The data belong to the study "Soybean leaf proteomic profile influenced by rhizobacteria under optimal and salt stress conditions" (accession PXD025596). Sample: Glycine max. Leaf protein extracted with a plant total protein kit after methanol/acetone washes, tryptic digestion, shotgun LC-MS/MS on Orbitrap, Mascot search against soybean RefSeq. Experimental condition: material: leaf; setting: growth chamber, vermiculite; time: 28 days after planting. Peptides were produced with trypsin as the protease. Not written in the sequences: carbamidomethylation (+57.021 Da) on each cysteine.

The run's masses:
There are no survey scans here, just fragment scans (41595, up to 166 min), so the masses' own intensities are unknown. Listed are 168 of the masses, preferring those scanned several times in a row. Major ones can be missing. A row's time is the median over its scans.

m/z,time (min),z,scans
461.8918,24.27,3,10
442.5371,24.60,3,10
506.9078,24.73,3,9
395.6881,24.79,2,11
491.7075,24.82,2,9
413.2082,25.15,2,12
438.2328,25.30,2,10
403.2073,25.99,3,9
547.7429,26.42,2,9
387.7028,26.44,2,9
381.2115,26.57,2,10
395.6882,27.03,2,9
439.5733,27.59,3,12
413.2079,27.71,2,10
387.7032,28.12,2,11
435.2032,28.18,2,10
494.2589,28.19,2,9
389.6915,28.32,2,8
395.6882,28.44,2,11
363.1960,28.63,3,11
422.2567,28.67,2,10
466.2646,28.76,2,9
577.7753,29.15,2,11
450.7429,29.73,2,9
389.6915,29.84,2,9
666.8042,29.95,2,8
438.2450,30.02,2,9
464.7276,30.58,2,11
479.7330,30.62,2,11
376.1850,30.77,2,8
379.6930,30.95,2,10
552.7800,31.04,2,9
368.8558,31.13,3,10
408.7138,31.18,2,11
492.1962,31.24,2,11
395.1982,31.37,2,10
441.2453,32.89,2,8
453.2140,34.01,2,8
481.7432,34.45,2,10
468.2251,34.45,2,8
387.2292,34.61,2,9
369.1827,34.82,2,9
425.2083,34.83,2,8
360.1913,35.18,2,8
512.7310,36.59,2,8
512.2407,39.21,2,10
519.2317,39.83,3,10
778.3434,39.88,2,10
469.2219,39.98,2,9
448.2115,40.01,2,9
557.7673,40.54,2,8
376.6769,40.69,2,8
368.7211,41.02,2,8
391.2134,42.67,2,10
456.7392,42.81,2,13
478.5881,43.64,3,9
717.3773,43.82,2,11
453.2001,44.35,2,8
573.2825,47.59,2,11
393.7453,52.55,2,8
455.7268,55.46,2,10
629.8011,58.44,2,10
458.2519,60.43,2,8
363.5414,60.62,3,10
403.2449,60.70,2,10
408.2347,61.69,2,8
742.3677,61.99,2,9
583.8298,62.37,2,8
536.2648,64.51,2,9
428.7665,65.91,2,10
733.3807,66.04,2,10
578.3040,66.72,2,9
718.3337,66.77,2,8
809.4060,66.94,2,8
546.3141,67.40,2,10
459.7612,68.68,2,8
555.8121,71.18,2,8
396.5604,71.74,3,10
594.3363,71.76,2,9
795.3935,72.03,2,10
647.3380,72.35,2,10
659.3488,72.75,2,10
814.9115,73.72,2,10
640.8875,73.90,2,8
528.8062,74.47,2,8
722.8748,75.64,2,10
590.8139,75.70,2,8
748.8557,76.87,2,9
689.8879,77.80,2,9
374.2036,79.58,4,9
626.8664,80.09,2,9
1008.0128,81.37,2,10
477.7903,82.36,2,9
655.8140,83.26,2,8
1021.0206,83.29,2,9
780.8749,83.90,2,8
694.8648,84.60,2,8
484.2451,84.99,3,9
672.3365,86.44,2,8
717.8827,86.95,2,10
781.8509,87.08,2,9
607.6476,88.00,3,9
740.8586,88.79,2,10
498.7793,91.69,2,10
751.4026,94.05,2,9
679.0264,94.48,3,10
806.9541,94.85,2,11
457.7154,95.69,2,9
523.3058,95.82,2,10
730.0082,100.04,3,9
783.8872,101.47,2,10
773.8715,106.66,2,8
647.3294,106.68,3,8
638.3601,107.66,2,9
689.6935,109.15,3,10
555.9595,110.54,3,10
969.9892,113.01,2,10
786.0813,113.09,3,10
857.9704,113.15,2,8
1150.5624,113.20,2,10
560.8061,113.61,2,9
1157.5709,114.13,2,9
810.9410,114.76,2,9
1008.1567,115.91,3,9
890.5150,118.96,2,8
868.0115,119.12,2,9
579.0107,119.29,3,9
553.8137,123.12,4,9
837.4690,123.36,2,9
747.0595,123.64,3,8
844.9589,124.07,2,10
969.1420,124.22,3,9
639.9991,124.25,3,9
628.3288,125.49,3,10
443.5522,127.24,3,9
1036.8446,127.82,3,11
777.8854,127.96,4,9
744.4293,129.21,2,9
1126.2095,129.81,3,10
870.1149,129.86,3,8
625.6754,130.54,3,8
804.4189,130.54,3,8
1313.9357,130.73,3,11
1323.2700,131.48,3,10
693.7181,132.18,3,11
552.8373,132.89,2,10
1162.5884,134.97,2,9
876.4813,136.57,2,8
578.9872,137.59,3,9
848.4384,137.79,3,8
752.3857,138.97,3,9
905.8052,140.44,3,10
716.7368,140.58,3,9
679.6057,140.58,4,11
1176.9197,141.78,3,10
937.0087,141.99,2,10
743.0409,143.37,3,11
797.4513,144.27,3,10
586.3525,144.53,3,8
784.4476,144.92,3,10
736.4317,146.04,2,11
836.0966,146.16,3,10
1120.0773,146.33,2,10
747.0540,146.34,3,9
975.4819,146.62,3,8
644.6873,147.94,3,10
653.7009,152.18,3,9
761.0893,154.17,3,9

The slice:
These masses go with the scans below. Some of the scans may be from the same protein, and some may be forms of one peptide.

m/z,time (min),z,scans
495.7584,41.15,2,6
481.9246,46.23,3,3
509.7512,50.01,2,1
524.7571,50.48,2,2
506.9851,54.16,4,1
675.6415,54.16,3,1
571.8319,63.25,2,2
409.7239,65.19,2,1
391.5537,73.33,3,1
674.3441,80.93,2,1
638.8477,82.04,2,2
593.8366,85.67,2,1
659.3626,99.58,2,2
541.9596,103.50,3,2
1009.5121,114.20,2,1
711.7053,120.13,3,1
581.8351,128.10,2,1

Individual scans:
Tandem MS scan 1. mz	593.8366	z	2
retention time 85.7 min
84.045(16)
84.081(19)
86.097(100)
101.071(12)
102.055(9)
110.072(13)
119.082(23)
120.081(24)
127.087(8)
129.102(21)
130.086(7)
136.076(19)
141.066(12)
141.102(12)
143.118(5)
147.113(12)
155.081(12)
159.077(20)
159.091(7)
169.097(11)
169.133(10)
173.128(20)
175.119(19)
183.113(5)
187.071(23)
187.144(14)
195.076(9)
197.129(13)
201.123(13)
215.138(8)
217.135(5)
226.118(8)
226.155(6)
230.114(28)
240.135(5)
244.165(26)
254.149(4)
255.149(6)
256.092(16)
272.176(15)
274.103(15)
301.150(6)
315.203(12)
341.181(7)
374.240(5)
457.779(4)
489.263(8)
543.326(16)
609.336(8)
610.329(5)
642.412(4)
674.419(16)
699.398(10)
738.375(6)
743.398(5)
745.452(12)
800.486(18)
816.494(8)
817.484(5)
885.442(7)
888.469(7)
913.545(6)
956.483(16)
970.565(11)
Call: GESLSATILAPK
Confidence: 99%
Fragment assignments:
imm. E-H2O	84.045
imm. K-NH3	84.081
imm. L/I	86.097
imm. E	102.055
y1-H2O	129.102
y1-NH3	130.086
y1	147.113
a2	159.077
b2	187.071
y2-H2O	226.155
y2	244.165
b3-H2O	256.092
b3	274.103
y3	315.203
y6	642.412
y8	800.486
Likely co-fragmented peptide: ITGPAASVLTVR, 2+, precursor 592.85. Ions: y1 175.119, b2 215.138, y6 674.419, y7 745.452, y8 816.494, y9 913.545, y10 970.565

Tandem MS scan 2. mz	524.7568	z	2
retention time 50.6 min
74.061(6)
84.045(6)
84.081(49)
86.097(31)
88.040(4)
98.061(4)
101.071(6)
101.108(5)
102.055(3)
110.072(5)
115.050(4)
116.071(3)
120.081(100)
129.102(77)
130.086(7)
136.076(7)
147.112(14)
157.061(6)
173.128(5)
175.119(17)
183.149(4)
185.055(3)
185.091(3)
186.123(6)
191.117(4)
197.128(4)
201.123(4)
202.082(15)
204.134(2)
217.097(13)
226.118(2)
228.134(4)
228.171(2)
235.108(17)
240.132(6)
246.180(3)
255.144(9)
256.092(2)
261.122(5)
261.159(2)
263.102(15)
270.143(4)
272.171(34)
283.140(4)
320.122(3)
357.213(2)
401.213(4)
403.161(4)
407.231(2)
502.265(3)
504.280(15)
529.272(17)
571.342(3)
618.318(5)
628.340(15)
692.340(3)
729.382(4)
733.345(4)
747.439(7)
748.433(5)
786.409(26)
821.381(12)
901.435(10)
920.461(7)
Call: FDGTVQEPR
Confidence: 99%
Fragment assignments:
imm. T	74.061
imm. E-H2O	84.045
imm. D	88.040
imm. Q	101.071
imm. E	102.055
imm. F	120.081
int(TV-CO)	173.128
y1	175.119
int(TV)	201.123
int(VQ)	228.134
a2	235.108
y2-NH3	255.144
b2	263.102
y2	272.171
b3	320.122
y3	401.213
b4-H2O	403.161
y4	529.272
y5	628.340
y6	729.382
y7	786.409
y8	901.435

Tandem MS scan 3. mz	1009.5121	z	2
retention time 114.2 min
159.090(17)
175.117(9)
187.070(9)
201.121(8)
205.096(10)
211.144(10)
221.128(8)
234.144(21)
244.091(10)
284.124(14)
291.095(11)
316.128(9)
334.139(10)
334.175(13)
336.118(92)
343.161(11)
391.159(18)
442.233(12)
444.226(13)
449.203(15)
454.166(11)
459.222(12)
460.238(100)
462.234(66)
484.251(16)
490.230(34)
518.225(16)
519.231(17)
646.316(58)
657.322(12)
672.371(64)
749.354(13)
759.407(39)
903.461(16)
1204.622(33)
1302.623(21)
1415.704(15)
Call: FGEGVIIGNLDTGVWPESK
Confidence: 99%
Fragment assignments:
imm. W	159.090
b2	205.096
y2	234.144
int(GEG)	244.091
b3-H2O	316.128
b3	334.139
int(NLD)	343.161
b4	391.159
y4-H2O	442.233
int(TGVW)	444.226
y4	460.238
a5	462.234
b5	490.230
y5	646.316
y8	903.461
y12	1302.623
y13	1415.704

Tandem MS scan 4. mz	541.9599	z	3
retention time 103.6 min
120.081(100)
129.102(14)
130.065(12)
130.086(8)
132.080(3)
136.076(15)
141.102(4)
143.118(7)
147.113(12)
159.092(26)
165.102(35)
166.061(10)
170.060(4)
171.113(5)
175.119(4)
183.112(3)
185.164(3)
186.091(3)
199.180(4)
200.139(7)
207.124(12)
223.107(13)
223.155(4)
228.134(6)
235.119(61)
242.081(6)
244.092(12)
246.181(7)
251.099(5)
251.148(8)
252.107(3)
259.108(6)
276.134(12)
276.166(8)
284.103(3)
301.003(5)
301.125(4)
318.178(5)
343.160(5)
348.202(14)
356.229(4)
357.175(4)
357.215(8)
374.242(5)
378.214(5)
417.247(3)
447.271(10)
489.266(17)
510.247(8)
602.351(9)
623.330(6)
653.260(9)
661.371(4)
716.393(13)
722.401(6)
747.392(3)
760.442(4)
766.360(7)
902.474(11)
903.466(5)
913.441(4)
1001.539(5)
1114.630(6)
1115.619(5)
Call: FQPHLVWNIDQVK
Confidence: 99%
Fragment assignments:
imm. F	120.081
y1-H2O	129.102
y1-NH3	130.086
y1	147.113
imm. W	159.092
int(NI-CO)	200.139
int(PH-CO)	207.124
int(HL-CO)	223.155
int(NI)	228.134
int(PH)	235.119
int(DQ)	244.092
y2	246.181
int(HL)	251.148
b2-NH3	259.108
b2	276.134
int(NID)	343.160
int(PHL)	348.202
y3-H2O	356.229
int(IDQ)	357.175
y3-NH3	357.215
y3	374.242
int(PHLV)	447.271
y4	489.266
b4	510.247
y5	602.351
b5	623.330
y6	716.393
b6	722.401
int(PHLVWN)	747.392
y7	902.474
y8	1001.539
y9	1114.630

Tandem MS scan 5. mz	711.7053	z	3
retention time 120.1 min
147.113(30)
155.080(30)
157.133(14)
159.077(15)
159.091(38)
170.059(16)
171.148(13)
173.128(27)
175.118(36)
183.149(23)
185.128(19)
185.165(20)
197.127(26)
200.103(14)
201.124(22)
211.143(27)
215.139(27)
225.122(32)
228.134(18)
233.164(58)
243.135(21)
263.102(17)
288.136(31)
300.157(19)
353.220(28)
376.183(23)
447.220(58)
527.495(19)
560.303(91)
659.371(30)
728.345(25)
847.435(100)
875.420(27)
Call: VDKGEQAFLAGAVGMVLANDK
Confidence: 90%
Fragment assignments:
y1	147.113
int(AGA)	200.103
int(GAV)	228.134
int(VGM)	288.136
y3	376.183
y4	447.220
y5	560.303
y6	659.371
y8	847.435
b8	875.420

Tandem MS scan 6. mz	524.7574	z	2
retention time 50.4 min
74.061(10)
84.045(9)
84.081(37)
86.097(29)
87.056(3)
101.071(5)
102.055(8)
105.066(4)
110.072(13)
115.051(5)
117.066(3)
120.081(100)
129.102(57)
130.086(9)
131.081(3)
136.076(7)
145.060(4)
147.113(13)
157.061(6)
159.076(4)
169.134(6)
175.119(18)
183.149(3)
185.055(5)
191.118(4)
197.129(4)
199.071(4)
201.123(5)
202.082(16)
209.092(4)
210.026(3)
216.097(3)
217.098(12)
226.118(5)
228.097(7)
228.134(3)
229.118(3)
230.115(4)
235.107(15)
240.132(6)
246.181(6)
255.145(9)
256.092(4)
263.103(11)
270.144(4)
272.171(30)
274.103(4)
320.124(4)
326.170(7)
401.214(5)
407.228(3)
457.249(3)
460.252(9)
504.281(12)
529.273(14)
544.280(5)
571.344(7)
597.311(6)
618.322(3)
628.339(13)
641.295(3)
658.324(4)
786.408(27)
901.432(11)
The same precursor as scan 2 and at about the same time. The peaks in common include scan 2's b3, y1, y2, y3, y4, y5, y7 and y8.
Call: FDGTVQEPR
Confidence: 99%
Fragment assignments:
imm. T	74.061
imm. E-H2O	84.045
imm. Q	101.071
imm. E	102.055
imm. F	120.081
y1	175.119
a2	235.107
y2-NH3	255.145
int(DGT-H2O)	256.092
b2	263.103
y2	272.171
int(DGT)	274.103
b3	320.124
y3	401.214
y4	529.273
y5	628.339
y7	786.408
y8	901.432

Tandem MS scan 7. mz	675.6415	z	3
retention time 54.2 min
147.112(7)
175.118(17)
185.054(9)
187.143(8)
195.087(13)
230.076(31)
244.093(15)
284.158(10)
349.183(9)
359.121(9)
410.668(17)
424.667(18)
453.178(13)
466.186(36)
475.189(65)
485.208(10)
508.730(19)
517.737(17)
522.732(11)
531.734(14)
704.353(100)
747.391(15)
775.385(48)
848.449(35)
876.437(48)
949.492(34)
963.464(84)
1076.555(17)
Call: DNEGHGTHTLSTAGGNMVAR
Confidence: 90%
Fragment assignments:
y1	175.118
int(GH)	195.087
b2	230.076
int(NE)	244.093
b3	359.121
b8++	424.667
b9-H2O++	466.186
b9++	475.189
b10-H2O++	522.732
b10++	531.734
y7	704.353
y8	775.385
y9	876.437
y10	963.464
y11	1076.555

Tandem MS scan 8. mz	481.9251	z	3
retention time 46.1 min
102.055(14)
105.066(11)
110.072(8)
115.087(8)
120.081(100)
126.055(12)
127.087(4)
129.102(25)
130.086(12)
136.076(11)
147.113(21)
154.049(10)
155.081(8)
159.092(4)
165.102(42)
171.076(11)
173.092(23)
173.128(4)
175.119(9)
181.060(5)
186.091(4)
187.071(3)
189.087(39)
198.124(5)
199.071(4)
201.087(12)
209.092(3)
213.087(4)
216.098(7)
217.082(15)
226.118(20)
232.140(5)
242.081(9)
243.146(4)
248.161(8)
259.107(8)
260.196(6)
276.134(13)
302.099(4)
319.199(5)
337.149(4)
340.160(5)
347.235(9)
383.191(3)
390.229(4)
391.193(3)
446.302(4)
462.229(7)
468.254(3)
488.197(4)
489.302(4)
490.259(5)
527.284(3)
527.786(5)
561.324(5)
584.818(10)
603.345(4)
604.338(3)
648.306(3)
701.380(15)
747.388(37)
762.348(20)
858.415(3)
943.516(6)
Call: FQPQNKPDVAATK
Confidence: 99%
Fragment assignments:
imm. F	120.081
y1-H2O	129.102
y1-NH3	130.086
y1	147.113
y2	248.161
b2-NH3	259.107
b2	276.134
y3	319.199
int(PQN)	340.160
int(PDVA)	383.191
y4	390.229
int(PQNK)	468.254
y5	489.302
y10-H2O++	527.284
y10-NH3++	527.786
y11++	584.818
y6	604.338
y7	701.380
y9	943.516

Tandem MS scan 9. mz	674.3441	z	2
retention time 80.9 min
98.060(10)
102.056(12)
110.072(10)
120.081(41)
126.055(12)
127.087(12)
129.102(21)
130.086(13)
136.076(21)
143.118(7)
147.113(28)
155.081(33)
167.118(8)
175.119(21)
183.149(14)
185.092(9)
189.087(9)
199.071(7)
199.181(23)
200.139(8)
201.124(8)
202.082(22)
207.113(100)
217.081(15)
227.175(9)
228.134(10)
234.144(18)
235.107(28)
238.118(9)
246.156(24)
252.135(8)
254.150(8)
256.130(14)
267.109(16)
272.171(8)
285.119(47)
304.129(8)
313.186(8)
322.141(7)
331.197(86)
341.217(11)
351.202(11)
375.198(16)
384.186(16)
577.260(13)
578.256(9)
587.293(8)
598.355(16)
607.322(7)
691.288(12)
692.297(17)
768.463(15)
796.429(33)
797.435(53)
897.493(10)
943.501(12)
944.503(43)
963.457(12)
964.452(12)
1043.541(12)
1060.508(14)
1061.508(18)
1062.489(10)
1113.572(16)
Call: SFSEEGLGPIPSK
Confidence: 99%
Fragment assignments:
imm. E	102.056
imm. F	120.081
y1-H2O	129.102
y1-NH3	130.086
y1	147.113
a2	207.113
int(GLG)	228.134
y2	234.144
b2	235.107
b3-H2O	304.129
y3-H2O	313.186
b3	322.141
y3	331.197
y6	598.355
y8	768.463
y11	1113.572

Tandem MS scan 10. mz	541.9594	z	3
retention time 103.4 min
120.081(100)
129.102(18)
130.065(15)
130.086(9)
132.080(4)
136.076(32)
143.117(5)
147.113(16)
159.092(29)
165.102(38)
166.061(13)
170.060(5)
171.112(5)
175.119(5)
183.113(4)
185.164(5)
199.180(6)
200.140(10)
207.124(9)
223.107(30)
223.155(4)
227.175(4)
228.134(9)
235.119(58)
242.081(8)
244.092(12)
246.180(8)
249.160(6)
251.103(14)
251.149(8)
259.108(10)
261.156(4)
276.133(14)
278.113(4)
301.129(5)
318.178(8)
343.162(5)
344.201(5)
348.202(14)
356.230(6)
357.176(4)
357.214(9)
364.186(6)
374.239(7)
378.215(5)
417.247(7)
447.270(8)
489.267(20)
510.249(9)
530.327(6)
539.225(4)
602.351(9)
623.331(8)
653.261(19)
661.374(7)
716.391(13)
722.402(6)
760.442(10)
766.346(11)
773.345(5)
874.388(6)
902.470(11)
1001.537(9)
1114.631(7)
Same precursor as scan 4 and at about the same time. The peaks in common include that scan's y2, y3, y4, y5, y6, y7, y8 and y9.
Call: FQPHLVWNIDQVK
Confidence: 99%
Fragment assignments:
imm. F	120.081
y1-H2O	129.102
y1-NH3	130.086
y1	147.113
imm. W	159.092
y2	246.180
b2-NH3	259.108
b2	276.133
int(NID)	343.162
int(PHL)	348.202
y3-H2O	356.230
int(IDQ)	357.176
y3-NH3	357.214
y3	374.239
int(PHLV)	447.270
y4	489.267
b4	510.249
y5	602.351
b5	623.331
y6	716.391
b6	722.402
y7	902.470
y8	1001.537
y9	1114.631

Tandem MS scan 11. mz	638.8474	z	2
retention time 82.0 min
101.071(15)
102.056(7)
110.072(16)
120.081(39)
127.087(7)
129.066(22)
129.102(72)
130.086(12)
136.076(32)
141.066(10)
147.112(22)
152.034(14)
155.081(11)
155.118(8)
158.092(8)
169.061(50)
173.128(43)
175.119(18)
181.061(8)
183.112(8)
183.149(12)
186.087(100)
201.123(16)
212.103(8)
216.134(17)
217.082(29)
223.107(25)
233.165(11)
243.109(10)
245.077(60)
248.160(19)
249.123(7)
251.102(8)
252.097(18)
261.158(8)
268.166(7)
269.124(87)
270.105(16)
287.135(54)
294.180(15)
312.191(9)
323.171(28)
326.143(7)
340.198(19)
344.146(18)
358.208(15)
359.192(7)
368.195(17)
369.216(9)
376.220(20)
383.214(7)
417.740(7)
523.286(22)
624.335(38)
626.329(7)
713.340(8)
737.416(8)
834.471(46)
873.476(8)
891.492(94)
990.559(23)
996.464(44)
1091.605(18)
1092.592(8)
Call: GQTVGPLTFQTK
Confidence: 99%
Fragment assignments:
imm. Q	101.071
imm. F	120.081
int(GP-CO)	127.087
y1-H2O	129.102
y1-NH3	130.086
y1	147.112
int(GP)	155.081
a2	158.092
b2-NH3	169.061
int(TV-CO)	173.128
int(TV-H2O)	183.112
b2	186.087
int(TV)	201.123
y2	248.160
int(TF)	249.123
int(GPL)	268.166
b3-H2O	269.124
b3-NH3	270.105
b3	287.135
int(PLT-H2O)	294.180
int(PLT)	312.191
y3-H2O	358.208
y3-NH3	359.192
b4-H2O	368.195
y6++	369.216
y3	376.220
y7++	417.740
y4	523.286
y5	624.335
y6	737.416
y7	834.471
y8-H2O	873.476
y8	891.492
y9	990.559
y10	1091.605

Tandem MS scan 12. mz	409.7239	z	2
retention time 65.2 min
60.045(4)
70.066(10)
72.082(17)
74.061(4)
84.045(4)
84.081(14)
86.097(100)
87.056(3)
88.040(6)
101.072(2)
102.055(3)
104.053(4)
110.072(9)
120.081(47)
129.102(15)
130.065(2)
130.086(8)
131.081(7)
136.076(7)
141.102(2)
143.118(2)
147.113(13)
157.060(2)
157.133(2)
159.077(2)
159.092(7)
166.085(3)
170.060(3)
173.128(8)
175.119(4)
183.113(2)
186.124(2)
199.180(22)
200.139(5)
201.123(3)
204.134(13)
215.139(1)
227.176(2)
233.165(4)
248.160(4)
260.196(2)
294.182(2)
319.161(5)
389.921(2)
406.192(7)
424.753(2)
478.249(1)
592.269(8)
Call: LIWSDGK
Confidence: 98%
Fragment assignments:
imm. S	60.045
imm. K-NH3	84.081
imm. L/I	86.097
imm. D	88.040
y1-H2O	129.102
y1-NH3	130.086
y1	147.113
imm. W	159.092
y2-H2O	186.124
a2	199.180
y2	204.134
b2	227.176
y3	319.161
y4	406.192
y5	592.269

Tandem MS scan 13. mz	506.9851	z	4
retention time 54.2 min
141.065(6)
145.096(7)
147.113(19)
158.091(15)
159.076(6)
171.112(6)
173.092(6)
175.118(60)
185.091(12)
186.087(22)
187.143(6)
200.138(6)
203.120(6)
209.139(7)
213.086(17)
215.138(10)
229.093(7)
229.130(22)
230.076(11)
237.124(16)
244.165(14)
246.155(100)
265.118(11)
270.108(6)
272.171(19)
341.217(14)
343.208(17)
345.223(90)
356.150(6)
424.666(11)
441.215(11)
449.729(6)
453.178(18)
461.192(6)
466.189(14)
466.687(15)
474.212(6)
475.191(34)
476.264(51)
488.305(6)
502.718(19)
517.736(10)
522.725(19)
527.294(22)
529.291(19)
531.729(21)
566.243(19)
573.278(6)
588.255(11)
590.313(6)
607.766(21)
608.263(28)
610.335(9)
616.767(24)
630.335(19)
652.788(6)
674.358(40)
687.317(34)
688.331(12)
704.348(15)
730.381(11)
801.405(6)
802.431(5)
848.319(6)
Same neutral mass as scan 7, in a different charge state and at about the same time. The peaks in common include scan 7's b2, b8++, b9++, b10++, y1 and y7.
Call: DNEGHGTHTLSTAGGNMVAR
Confidence: 99%
Fragment assignments:
int(GT-H2O)	141.065
int(TA-CO)	145.096
y1-NH3	158.091
int(GT)	159.076
int(VA)	171.112
int(TA)	173.092
y1	175.118
int(AGG)	186.087
int(TL-CO)	187.143
int(TL)	215.138
int(GGN)	229.093
y2-NH3	229.130
b2	230.076
y2	246.155
y3	345.223
b8++	424.666
b9-H2O++	466.189
b9-H2O++ isotope	466.687
b9++	475.191
y4	476.264
b10-H2O++	522.725
b10++	531.729
b11-H2O++	566.243
y5-NH3	573.278
b12-H2O++	616.767
y7-NH3	687.317
y7	704.348
b8	848.319

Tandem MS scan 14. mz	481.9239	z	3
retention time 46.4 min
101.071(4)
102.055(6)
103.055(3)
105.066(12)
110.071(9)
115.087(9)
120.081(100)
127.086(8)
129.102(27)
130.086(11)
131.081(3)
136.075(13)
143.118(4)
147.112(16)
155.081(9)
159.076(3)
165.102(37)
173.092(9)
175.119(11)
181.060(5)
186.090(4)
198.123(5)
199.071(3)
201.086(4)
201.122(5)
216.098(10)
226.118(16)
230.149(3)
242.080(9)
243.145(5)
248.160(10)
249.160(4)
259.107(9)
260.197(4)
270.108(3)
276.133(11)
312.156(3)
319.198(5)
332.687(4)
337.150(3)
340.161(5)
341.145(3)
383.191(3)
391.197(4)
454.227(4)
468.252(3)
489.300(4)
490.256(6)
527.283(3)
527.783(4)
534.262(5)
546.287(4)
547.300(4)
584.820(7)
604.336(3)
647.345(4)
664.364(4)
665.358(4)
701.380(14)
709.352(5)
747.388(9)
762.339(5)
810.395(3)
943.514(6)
Same precursor as scan 8 and at about the same time. The peaks in common include scan 8's y1, y2, y3, y5, y6, y7, y9 and y11++.
Call: FQPQNKPDVAATK
Confidence: 99%
Fragment assignments:
imm. Q	101.071
imm. F	120.081
y1-H2O	129.102
y1-NH3	130.086
y1	147.112
y2-H2O	230.149
y2	248.160
b2-NH3	259.107
b2	276.133
int(PDV)	312.156
y3	319.198
int(PQN)	340.161
int(PDVA)	383.191
int(PDVAA)	454.227
int(PQNK)	468.252
y5	489.300
y10-H2O++	527.283
y10-NH3++	527.783
y11++	584.820
y6	604.336
y7	701.380
y9	943.514

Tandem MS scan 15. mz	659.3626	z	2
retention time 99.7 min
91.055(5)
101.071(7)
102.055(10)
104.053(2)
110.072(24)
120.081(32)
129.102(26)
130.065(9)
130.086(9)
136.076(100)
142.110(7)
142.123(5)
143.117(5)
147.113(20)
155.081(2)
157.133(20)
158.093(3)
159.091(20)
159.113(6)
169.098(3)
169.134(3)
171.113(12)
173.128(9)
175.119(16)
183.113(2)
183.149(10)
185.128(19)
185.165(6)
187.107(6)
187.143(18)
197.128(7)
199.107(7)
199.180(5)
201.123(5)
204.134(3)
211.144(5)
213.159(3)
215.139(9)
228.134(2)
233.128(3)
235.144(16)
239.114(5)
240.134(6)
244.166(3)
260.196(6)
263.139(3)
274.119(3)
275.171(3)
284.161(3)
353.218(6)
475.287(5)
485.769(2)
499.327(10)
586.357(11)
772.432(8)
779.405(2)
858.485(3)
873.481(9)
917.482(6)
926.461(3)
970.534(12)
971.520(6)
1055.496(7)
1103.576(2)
Call: ALYPTWSPAAIK
Confidence: 99%
Fragment assignments:
y1-H2O	129.102
y1-NH3	130.086
imm. Y	136.076
y1	147.113
a2	157.133
imm. W	159.091
int(PA)	169.098
int(PT-CO)	171.113
b2	185.128
int(PT)	199.107
int(PAA)	240.134
y2	260.196
int(WS)	274.119
int(PAAI)	353.218
y9++	485.769
y5	499.327
y6	586.357
y7	772.432
y8	873.481
y9	970.534

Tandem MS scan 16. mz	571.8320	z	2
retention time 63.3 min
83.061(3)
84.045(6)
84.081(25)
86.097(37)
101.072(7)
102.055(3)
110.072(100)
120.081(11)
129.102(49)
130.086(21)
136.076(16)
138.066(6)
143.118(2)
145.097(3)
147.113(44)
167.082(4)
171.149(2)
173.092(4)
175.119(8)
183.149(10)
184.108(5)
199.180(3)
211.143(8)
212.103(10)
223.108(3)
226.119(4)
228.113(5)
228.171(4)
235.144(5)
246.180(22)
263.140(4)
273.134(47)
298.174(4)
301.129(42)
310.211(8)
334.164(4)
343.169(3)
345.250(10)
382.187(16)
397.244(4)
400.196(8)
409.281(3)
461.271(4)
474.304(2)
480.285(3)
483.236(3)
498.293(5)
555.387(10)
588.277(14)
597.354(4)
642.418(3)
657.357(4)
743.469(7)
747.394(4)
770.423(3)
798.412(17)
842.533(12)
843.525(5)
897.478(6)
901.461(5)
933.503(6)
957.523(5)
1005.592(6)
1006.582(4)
Call: HYVTSPIVVK
Confidence: 99%
Fragment assignments:
imm. K-NH3	84.081
imm. L/I	86.097
imm. H	110.072
y1-H2O	129.102
y1-NH3	130.086
imm. Y	136.076
y1	147.113
int(PI-CO)	183.149
int(PI)	211.143
y2-H2O	228.171
int(YV-CO)	235.144
y2	246.180
int(YV)	263.140
a2	273.134
int(SPI)	298.174
b2	301.129
int(PIV)	310.211
b6-H2O++	334.164
b6++	343.169
y3	345.250
b3-H2O	382.187
int(SPIV)	397.244
b3	400.196
int(PIVV)	409.281
b4-H2O	483.236
y5	555.387
b5	588.277
y6	642.418
y7	743.469
a7	770.423
b7	798.412
y8	842.533
b8	897.478
y9	1005.592

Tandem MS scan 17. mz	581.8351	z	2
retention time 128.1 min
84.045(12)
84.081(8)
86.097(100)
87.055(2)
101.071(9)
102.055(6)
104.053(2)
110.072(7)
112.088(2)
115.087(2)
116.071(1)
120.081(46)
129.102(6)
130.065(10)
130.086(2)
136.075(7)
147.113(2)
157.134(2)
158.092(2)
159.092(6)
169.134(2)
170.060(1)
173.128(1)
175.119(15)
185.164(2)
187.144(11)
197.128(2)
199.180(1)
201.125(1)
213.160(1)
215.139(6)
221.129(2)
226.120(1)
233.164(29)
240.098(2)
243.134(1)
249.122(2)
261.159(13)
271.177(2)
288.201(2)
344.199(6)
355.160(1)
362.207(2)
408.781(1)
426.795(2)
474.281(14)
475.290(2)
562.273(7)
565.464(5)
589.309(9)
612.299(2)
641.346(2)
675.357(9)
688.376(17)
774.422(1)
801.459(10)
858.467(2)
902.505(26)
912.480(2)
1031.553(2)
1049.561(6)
Call: IFTIVDWLR
Confidence: 99%
Fragment assignments:
imm. L/I	86.097
imm. R-NH3	112.088
imm. F	120.081
y1-NH3	158.092
imm. W	159.092
y1	175.119
int(IV-CO)	185.164
int(TI-CO)	187.144
int(TI-H2O)	197.128
int(IV)	213.160
int(TI)	215.139
int(FT-CO)	221.129
a2	233.164
int(FT)	249.122
b2	261.159
y2-NH3	271.177
y2	288.201
b3-H2O	344.199
b3	362.207
y3	474.281
b4	475.290
y4	589.309
y5	688.376
y6	801.459
y7	902.505
Likely co-fragmented peptide: SGPQELVQQVLSGGWR, 3+, precursor 580.97. Ions: y5 562.273, b6 612.299, y6 675.357, y7 774.422

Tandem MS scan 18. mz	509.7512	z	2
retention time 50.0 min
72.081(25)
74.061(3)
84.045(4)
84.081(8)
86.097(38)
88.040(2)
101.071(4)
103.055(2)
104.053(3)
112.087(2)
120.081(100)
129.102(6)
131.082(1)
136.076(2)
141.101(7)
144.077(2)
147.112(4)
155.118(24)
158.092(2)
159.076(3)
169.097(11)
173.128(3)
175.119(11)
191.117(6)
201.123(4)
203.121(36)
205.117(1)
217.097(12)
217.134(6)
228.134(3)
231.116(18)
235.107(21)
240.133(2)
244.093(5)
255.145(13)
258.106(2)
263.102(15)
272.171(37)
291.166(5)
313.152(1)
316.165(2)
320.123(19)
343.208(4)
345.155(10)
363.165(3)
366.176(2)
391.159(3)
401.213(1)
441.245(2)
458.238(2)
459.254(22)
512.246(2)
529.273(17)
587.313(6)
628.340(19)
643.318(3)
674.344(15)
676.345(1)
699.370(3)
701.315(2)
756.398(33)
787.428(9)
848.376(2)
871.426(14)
Call: FDGAVQEPR
Confidence: 99%
Fragment assignments:
imm. V	72.081
imm. E-H2O	84.045
imm. D	88.040
imm. Q	101.071
imm. R-NH3	112.087
imm. F	120.081
y1-NH3	158.092
y1	175.119
int(VQ)	228.134
a2	235.107
int(DGA)	244.093
y2-NH3	255.145
int(QE)	258.106
b2	263.102
y2	272.171
b3	320.123
a4	363.165
b4	391.159
y3	401.213
y4-NH3	512.246
y4	529.273
y5	628.340
y6	699.370
y7	756.398
y8	871.426
Likely co-fragmented peptide: VMISGAPASGK, 2+, precursor 509.27. Ions: y1 147.112, b2 231.116, y3 291.166, y5 459.254, y7 587.313, y8 674.344, y9 787.428

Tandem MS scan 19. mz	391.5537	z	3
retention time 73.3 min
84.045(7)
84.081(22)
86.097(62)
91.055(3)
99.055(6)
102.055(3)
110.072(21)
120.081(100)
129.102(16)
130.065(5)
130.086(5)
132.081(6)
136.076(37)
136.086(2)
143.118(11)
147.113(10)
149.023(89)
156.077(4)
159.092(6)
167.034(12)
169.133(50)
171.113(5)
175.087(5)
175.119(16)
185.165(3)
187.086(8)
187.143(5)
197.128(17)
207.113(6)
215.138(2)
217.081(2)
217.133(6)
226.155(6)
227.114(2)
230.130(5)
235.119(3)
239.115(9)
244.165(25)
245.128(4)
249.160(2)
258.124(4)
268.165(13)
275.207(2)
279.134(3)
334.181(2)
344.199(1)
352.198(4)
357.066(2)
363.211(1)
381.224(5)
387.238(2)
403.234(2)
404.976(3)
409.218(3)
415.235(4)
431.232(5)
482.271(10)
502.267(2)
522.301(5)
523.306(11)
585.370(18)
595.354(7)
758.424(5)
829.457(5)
Call: FPVAYITHPK
Confidence: 99%
Fragment assignments:
imm. K-NH3	84.081
imm. L/I	86.097
imm. H	110.072
imm. F	120.081
y1-H2O	129.102
y1-NH3	130.086
imm. Y	136.076
int(VA-CO)	143.118
y1	147.113
int(PV-CO)	169.133
int(VA)	171.113
int(IT-CO)	187.143
int(PV)	197.128
int(IT)	215.138
a2	217.133
y2-H2O	226.155
b2-H2O	227.114
int(HP)	235.119
int(TH)	239.115
y2	244.165
b2	245.128
int(PVA)	268.165
b3	344.199
int(ITH)	352.198
y3-H2O	363.211
y3	381.224
a4	387.238
b4	415.235
int(PVAY)	431.232
y4	482.271
y5	595.354
y6	758.424
y7	829.457

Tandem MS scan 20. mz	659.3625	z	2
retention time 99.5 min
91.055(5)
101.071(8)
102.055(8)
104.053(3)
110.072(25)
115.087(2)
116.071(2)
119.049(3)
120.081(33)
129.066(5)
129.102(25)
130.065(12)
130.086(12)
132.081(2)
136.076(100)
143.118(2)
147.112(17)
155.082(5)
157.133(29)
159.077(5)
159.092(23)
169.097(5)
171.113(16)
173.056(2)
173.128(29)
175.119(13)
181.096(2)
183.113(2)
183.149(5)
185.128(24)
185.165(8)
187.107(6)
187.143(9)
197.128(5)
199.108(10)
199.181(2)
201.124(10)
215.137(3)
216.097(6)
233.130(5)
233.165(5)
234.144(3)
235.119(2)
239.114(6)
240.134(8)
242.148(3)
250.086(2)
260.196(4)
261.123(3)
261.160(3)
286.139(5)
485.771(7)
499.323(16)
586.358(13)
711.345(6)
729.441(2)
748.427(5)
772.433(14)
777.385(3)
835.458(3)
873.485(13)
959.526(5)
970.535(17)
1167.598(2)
The same precursor as scan 15 and at about the same time. The peaks in common include scan 15's y1, y2, y5, y6, y7, y8, y9 and y9++.
Call: ALYPTWSPAAIK
Confidence: 99%
Fragment assignments:
y1-H2O	129.102
y1-NH3	130.086
imm. Y	136.076
y1	147.112
a2	157.133
imm. W	159.092
int(PA)	169.097
int(PT-CO)	171.113
int(PT-H2O)	181.096
b2	185.128
int(PT)	199.108
int(YP-CO)	233.130
int(PAA)	240.134
y2	260.196
int(YP)	261.123
y9++	485.771
y5	499.323
y6	586.358
y7	772.433
y8	873.485
y9	970.535

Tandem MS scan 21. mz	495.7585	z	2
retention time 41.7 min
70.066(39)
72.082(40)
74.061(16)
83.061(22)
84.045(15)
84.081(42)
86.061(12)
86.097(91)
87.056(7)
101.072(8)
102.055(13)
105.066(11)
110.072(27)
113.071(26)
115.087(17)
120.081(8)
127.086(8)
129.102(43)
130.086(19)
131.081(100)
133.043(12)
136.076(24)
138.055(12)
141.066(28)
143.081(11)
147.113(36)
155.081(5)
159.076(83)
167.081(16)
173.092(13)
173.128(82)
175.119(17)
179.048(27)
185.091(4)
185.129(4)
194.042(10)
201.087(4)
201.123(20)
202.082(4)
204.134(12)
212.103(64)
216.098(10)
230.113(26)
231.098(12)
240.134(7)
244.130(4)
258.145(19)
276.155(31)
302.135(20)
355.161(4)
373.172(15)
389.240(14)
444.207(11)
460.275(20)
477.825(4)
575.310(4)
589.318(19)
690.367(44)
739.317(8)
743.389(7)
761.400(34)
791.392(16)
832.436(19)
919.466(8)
Call: ASAATEAIEK
Confidence: 99%
Fragment assignments:
imm. T	74.061
imm. E-H2O	84.045
imm. K-NH3	84.081
imm. L/I	86.097
imm. E	102.055
int(AA-CO)	115.087
y1-H2O	129.102
y1-NH3	130.086
a2	131.081
b2-H2O	141.066
int(AA)	143.081
y1	147.113
int(AT-H2O)	155.081
b2	159.076
int(AT)	173.092
int(AI)	185.129
int(EA)	201.087
b3-H2O	212.103
b3	230.113
int(TE)	231.098
int(AAT)	244.130
y2-H2O	258.145
y2	276.155
int(ATE)	302.135
int(AATE)	373.172
y3	389.240
y4	460.275
y5	589.318
y6	690.367
y7-H2O	743.389
y7	761.400
y8	832.436
y9	919.466

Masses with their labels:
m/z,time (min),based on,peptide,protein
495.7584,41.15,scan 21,ASAATEAIEK,Sulfurtransferase (I1MJB3)
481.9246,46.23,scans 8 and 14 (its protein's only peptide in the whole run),FQPQNKPDVAATK,"30S ribosomal protein S21, chloroplastic (I1MW24) (rests on one peptide)"
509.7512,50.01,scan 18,FDGAVQEPR,a variant or close relative of Sulfurtransferase (I1MJB3)
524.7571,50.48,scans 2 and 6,FDGTVQEPR,Sulfurtransferase (I1MJB3)
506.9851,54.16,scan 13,DNEGHGTHTLSTAGGNMVAR,Subtilisin-like protease (I1K3S7)
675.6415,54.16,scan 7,DNEGHGTHTLSTAGGNMVAR,Subtilisin-like protease (I1K3S7)
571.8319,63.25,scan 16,HYVTSPIVVK,Subtilisin-like protease (I1K3S7)
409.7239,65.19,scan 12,LIWSDGK,Subtilisin-like protease (I1K3S7)
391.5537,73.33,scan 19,FPVAYITHPK,Subtilisin-like protease (I1K3S7)
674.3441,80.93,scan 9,SFSEEGLGPIPSK,Subtilisin-like protease (I1K3S7)
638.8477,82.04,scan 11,GQTVGPLTFQTK,Sulfurtransferase (I1MJB3)
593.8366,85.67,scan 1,GESLSATILAPK,Subtilisin-like protease (I1K3S7)
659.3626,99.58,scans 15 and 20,ALYPTWSPAAIK,Subtilisin-like protease (I1K3S7)
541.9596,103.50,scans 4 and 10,FQPHLVWNIDQVK,Sulfurtransferase (I1MJB3)
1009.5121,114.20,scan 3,FGEGVIIGNLDTGVWPESK,Subtilisin-like protease (I1K3S7)
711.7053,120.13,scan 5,VDKGEQAFLAGAVGMVLANDK,Subtilisin-like protease (I1K3S7)
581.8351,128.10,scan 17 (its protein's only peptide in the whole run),IFTIVDWLR,DUF7733 domain-containing protein (I1L354) (rests on one peptide)

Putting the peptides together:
- Scans 1, 3, 5, 7, 9, 12, 13, 15, 16, 19 and 20: 9 peptides of Subtilisin-like protease (LOC100794807, I1K3S7). These scans cover residues 142-173, 218-237, 369-380, 428-448, 483-492, 574-585 and 751-767 of its 773 residues.
- Scans 2, 4, 6, 10, 11, 18 and 21: 5 peptides of Sulfurtransferase (LOC100796802, I1MJB3) or of its close relatives.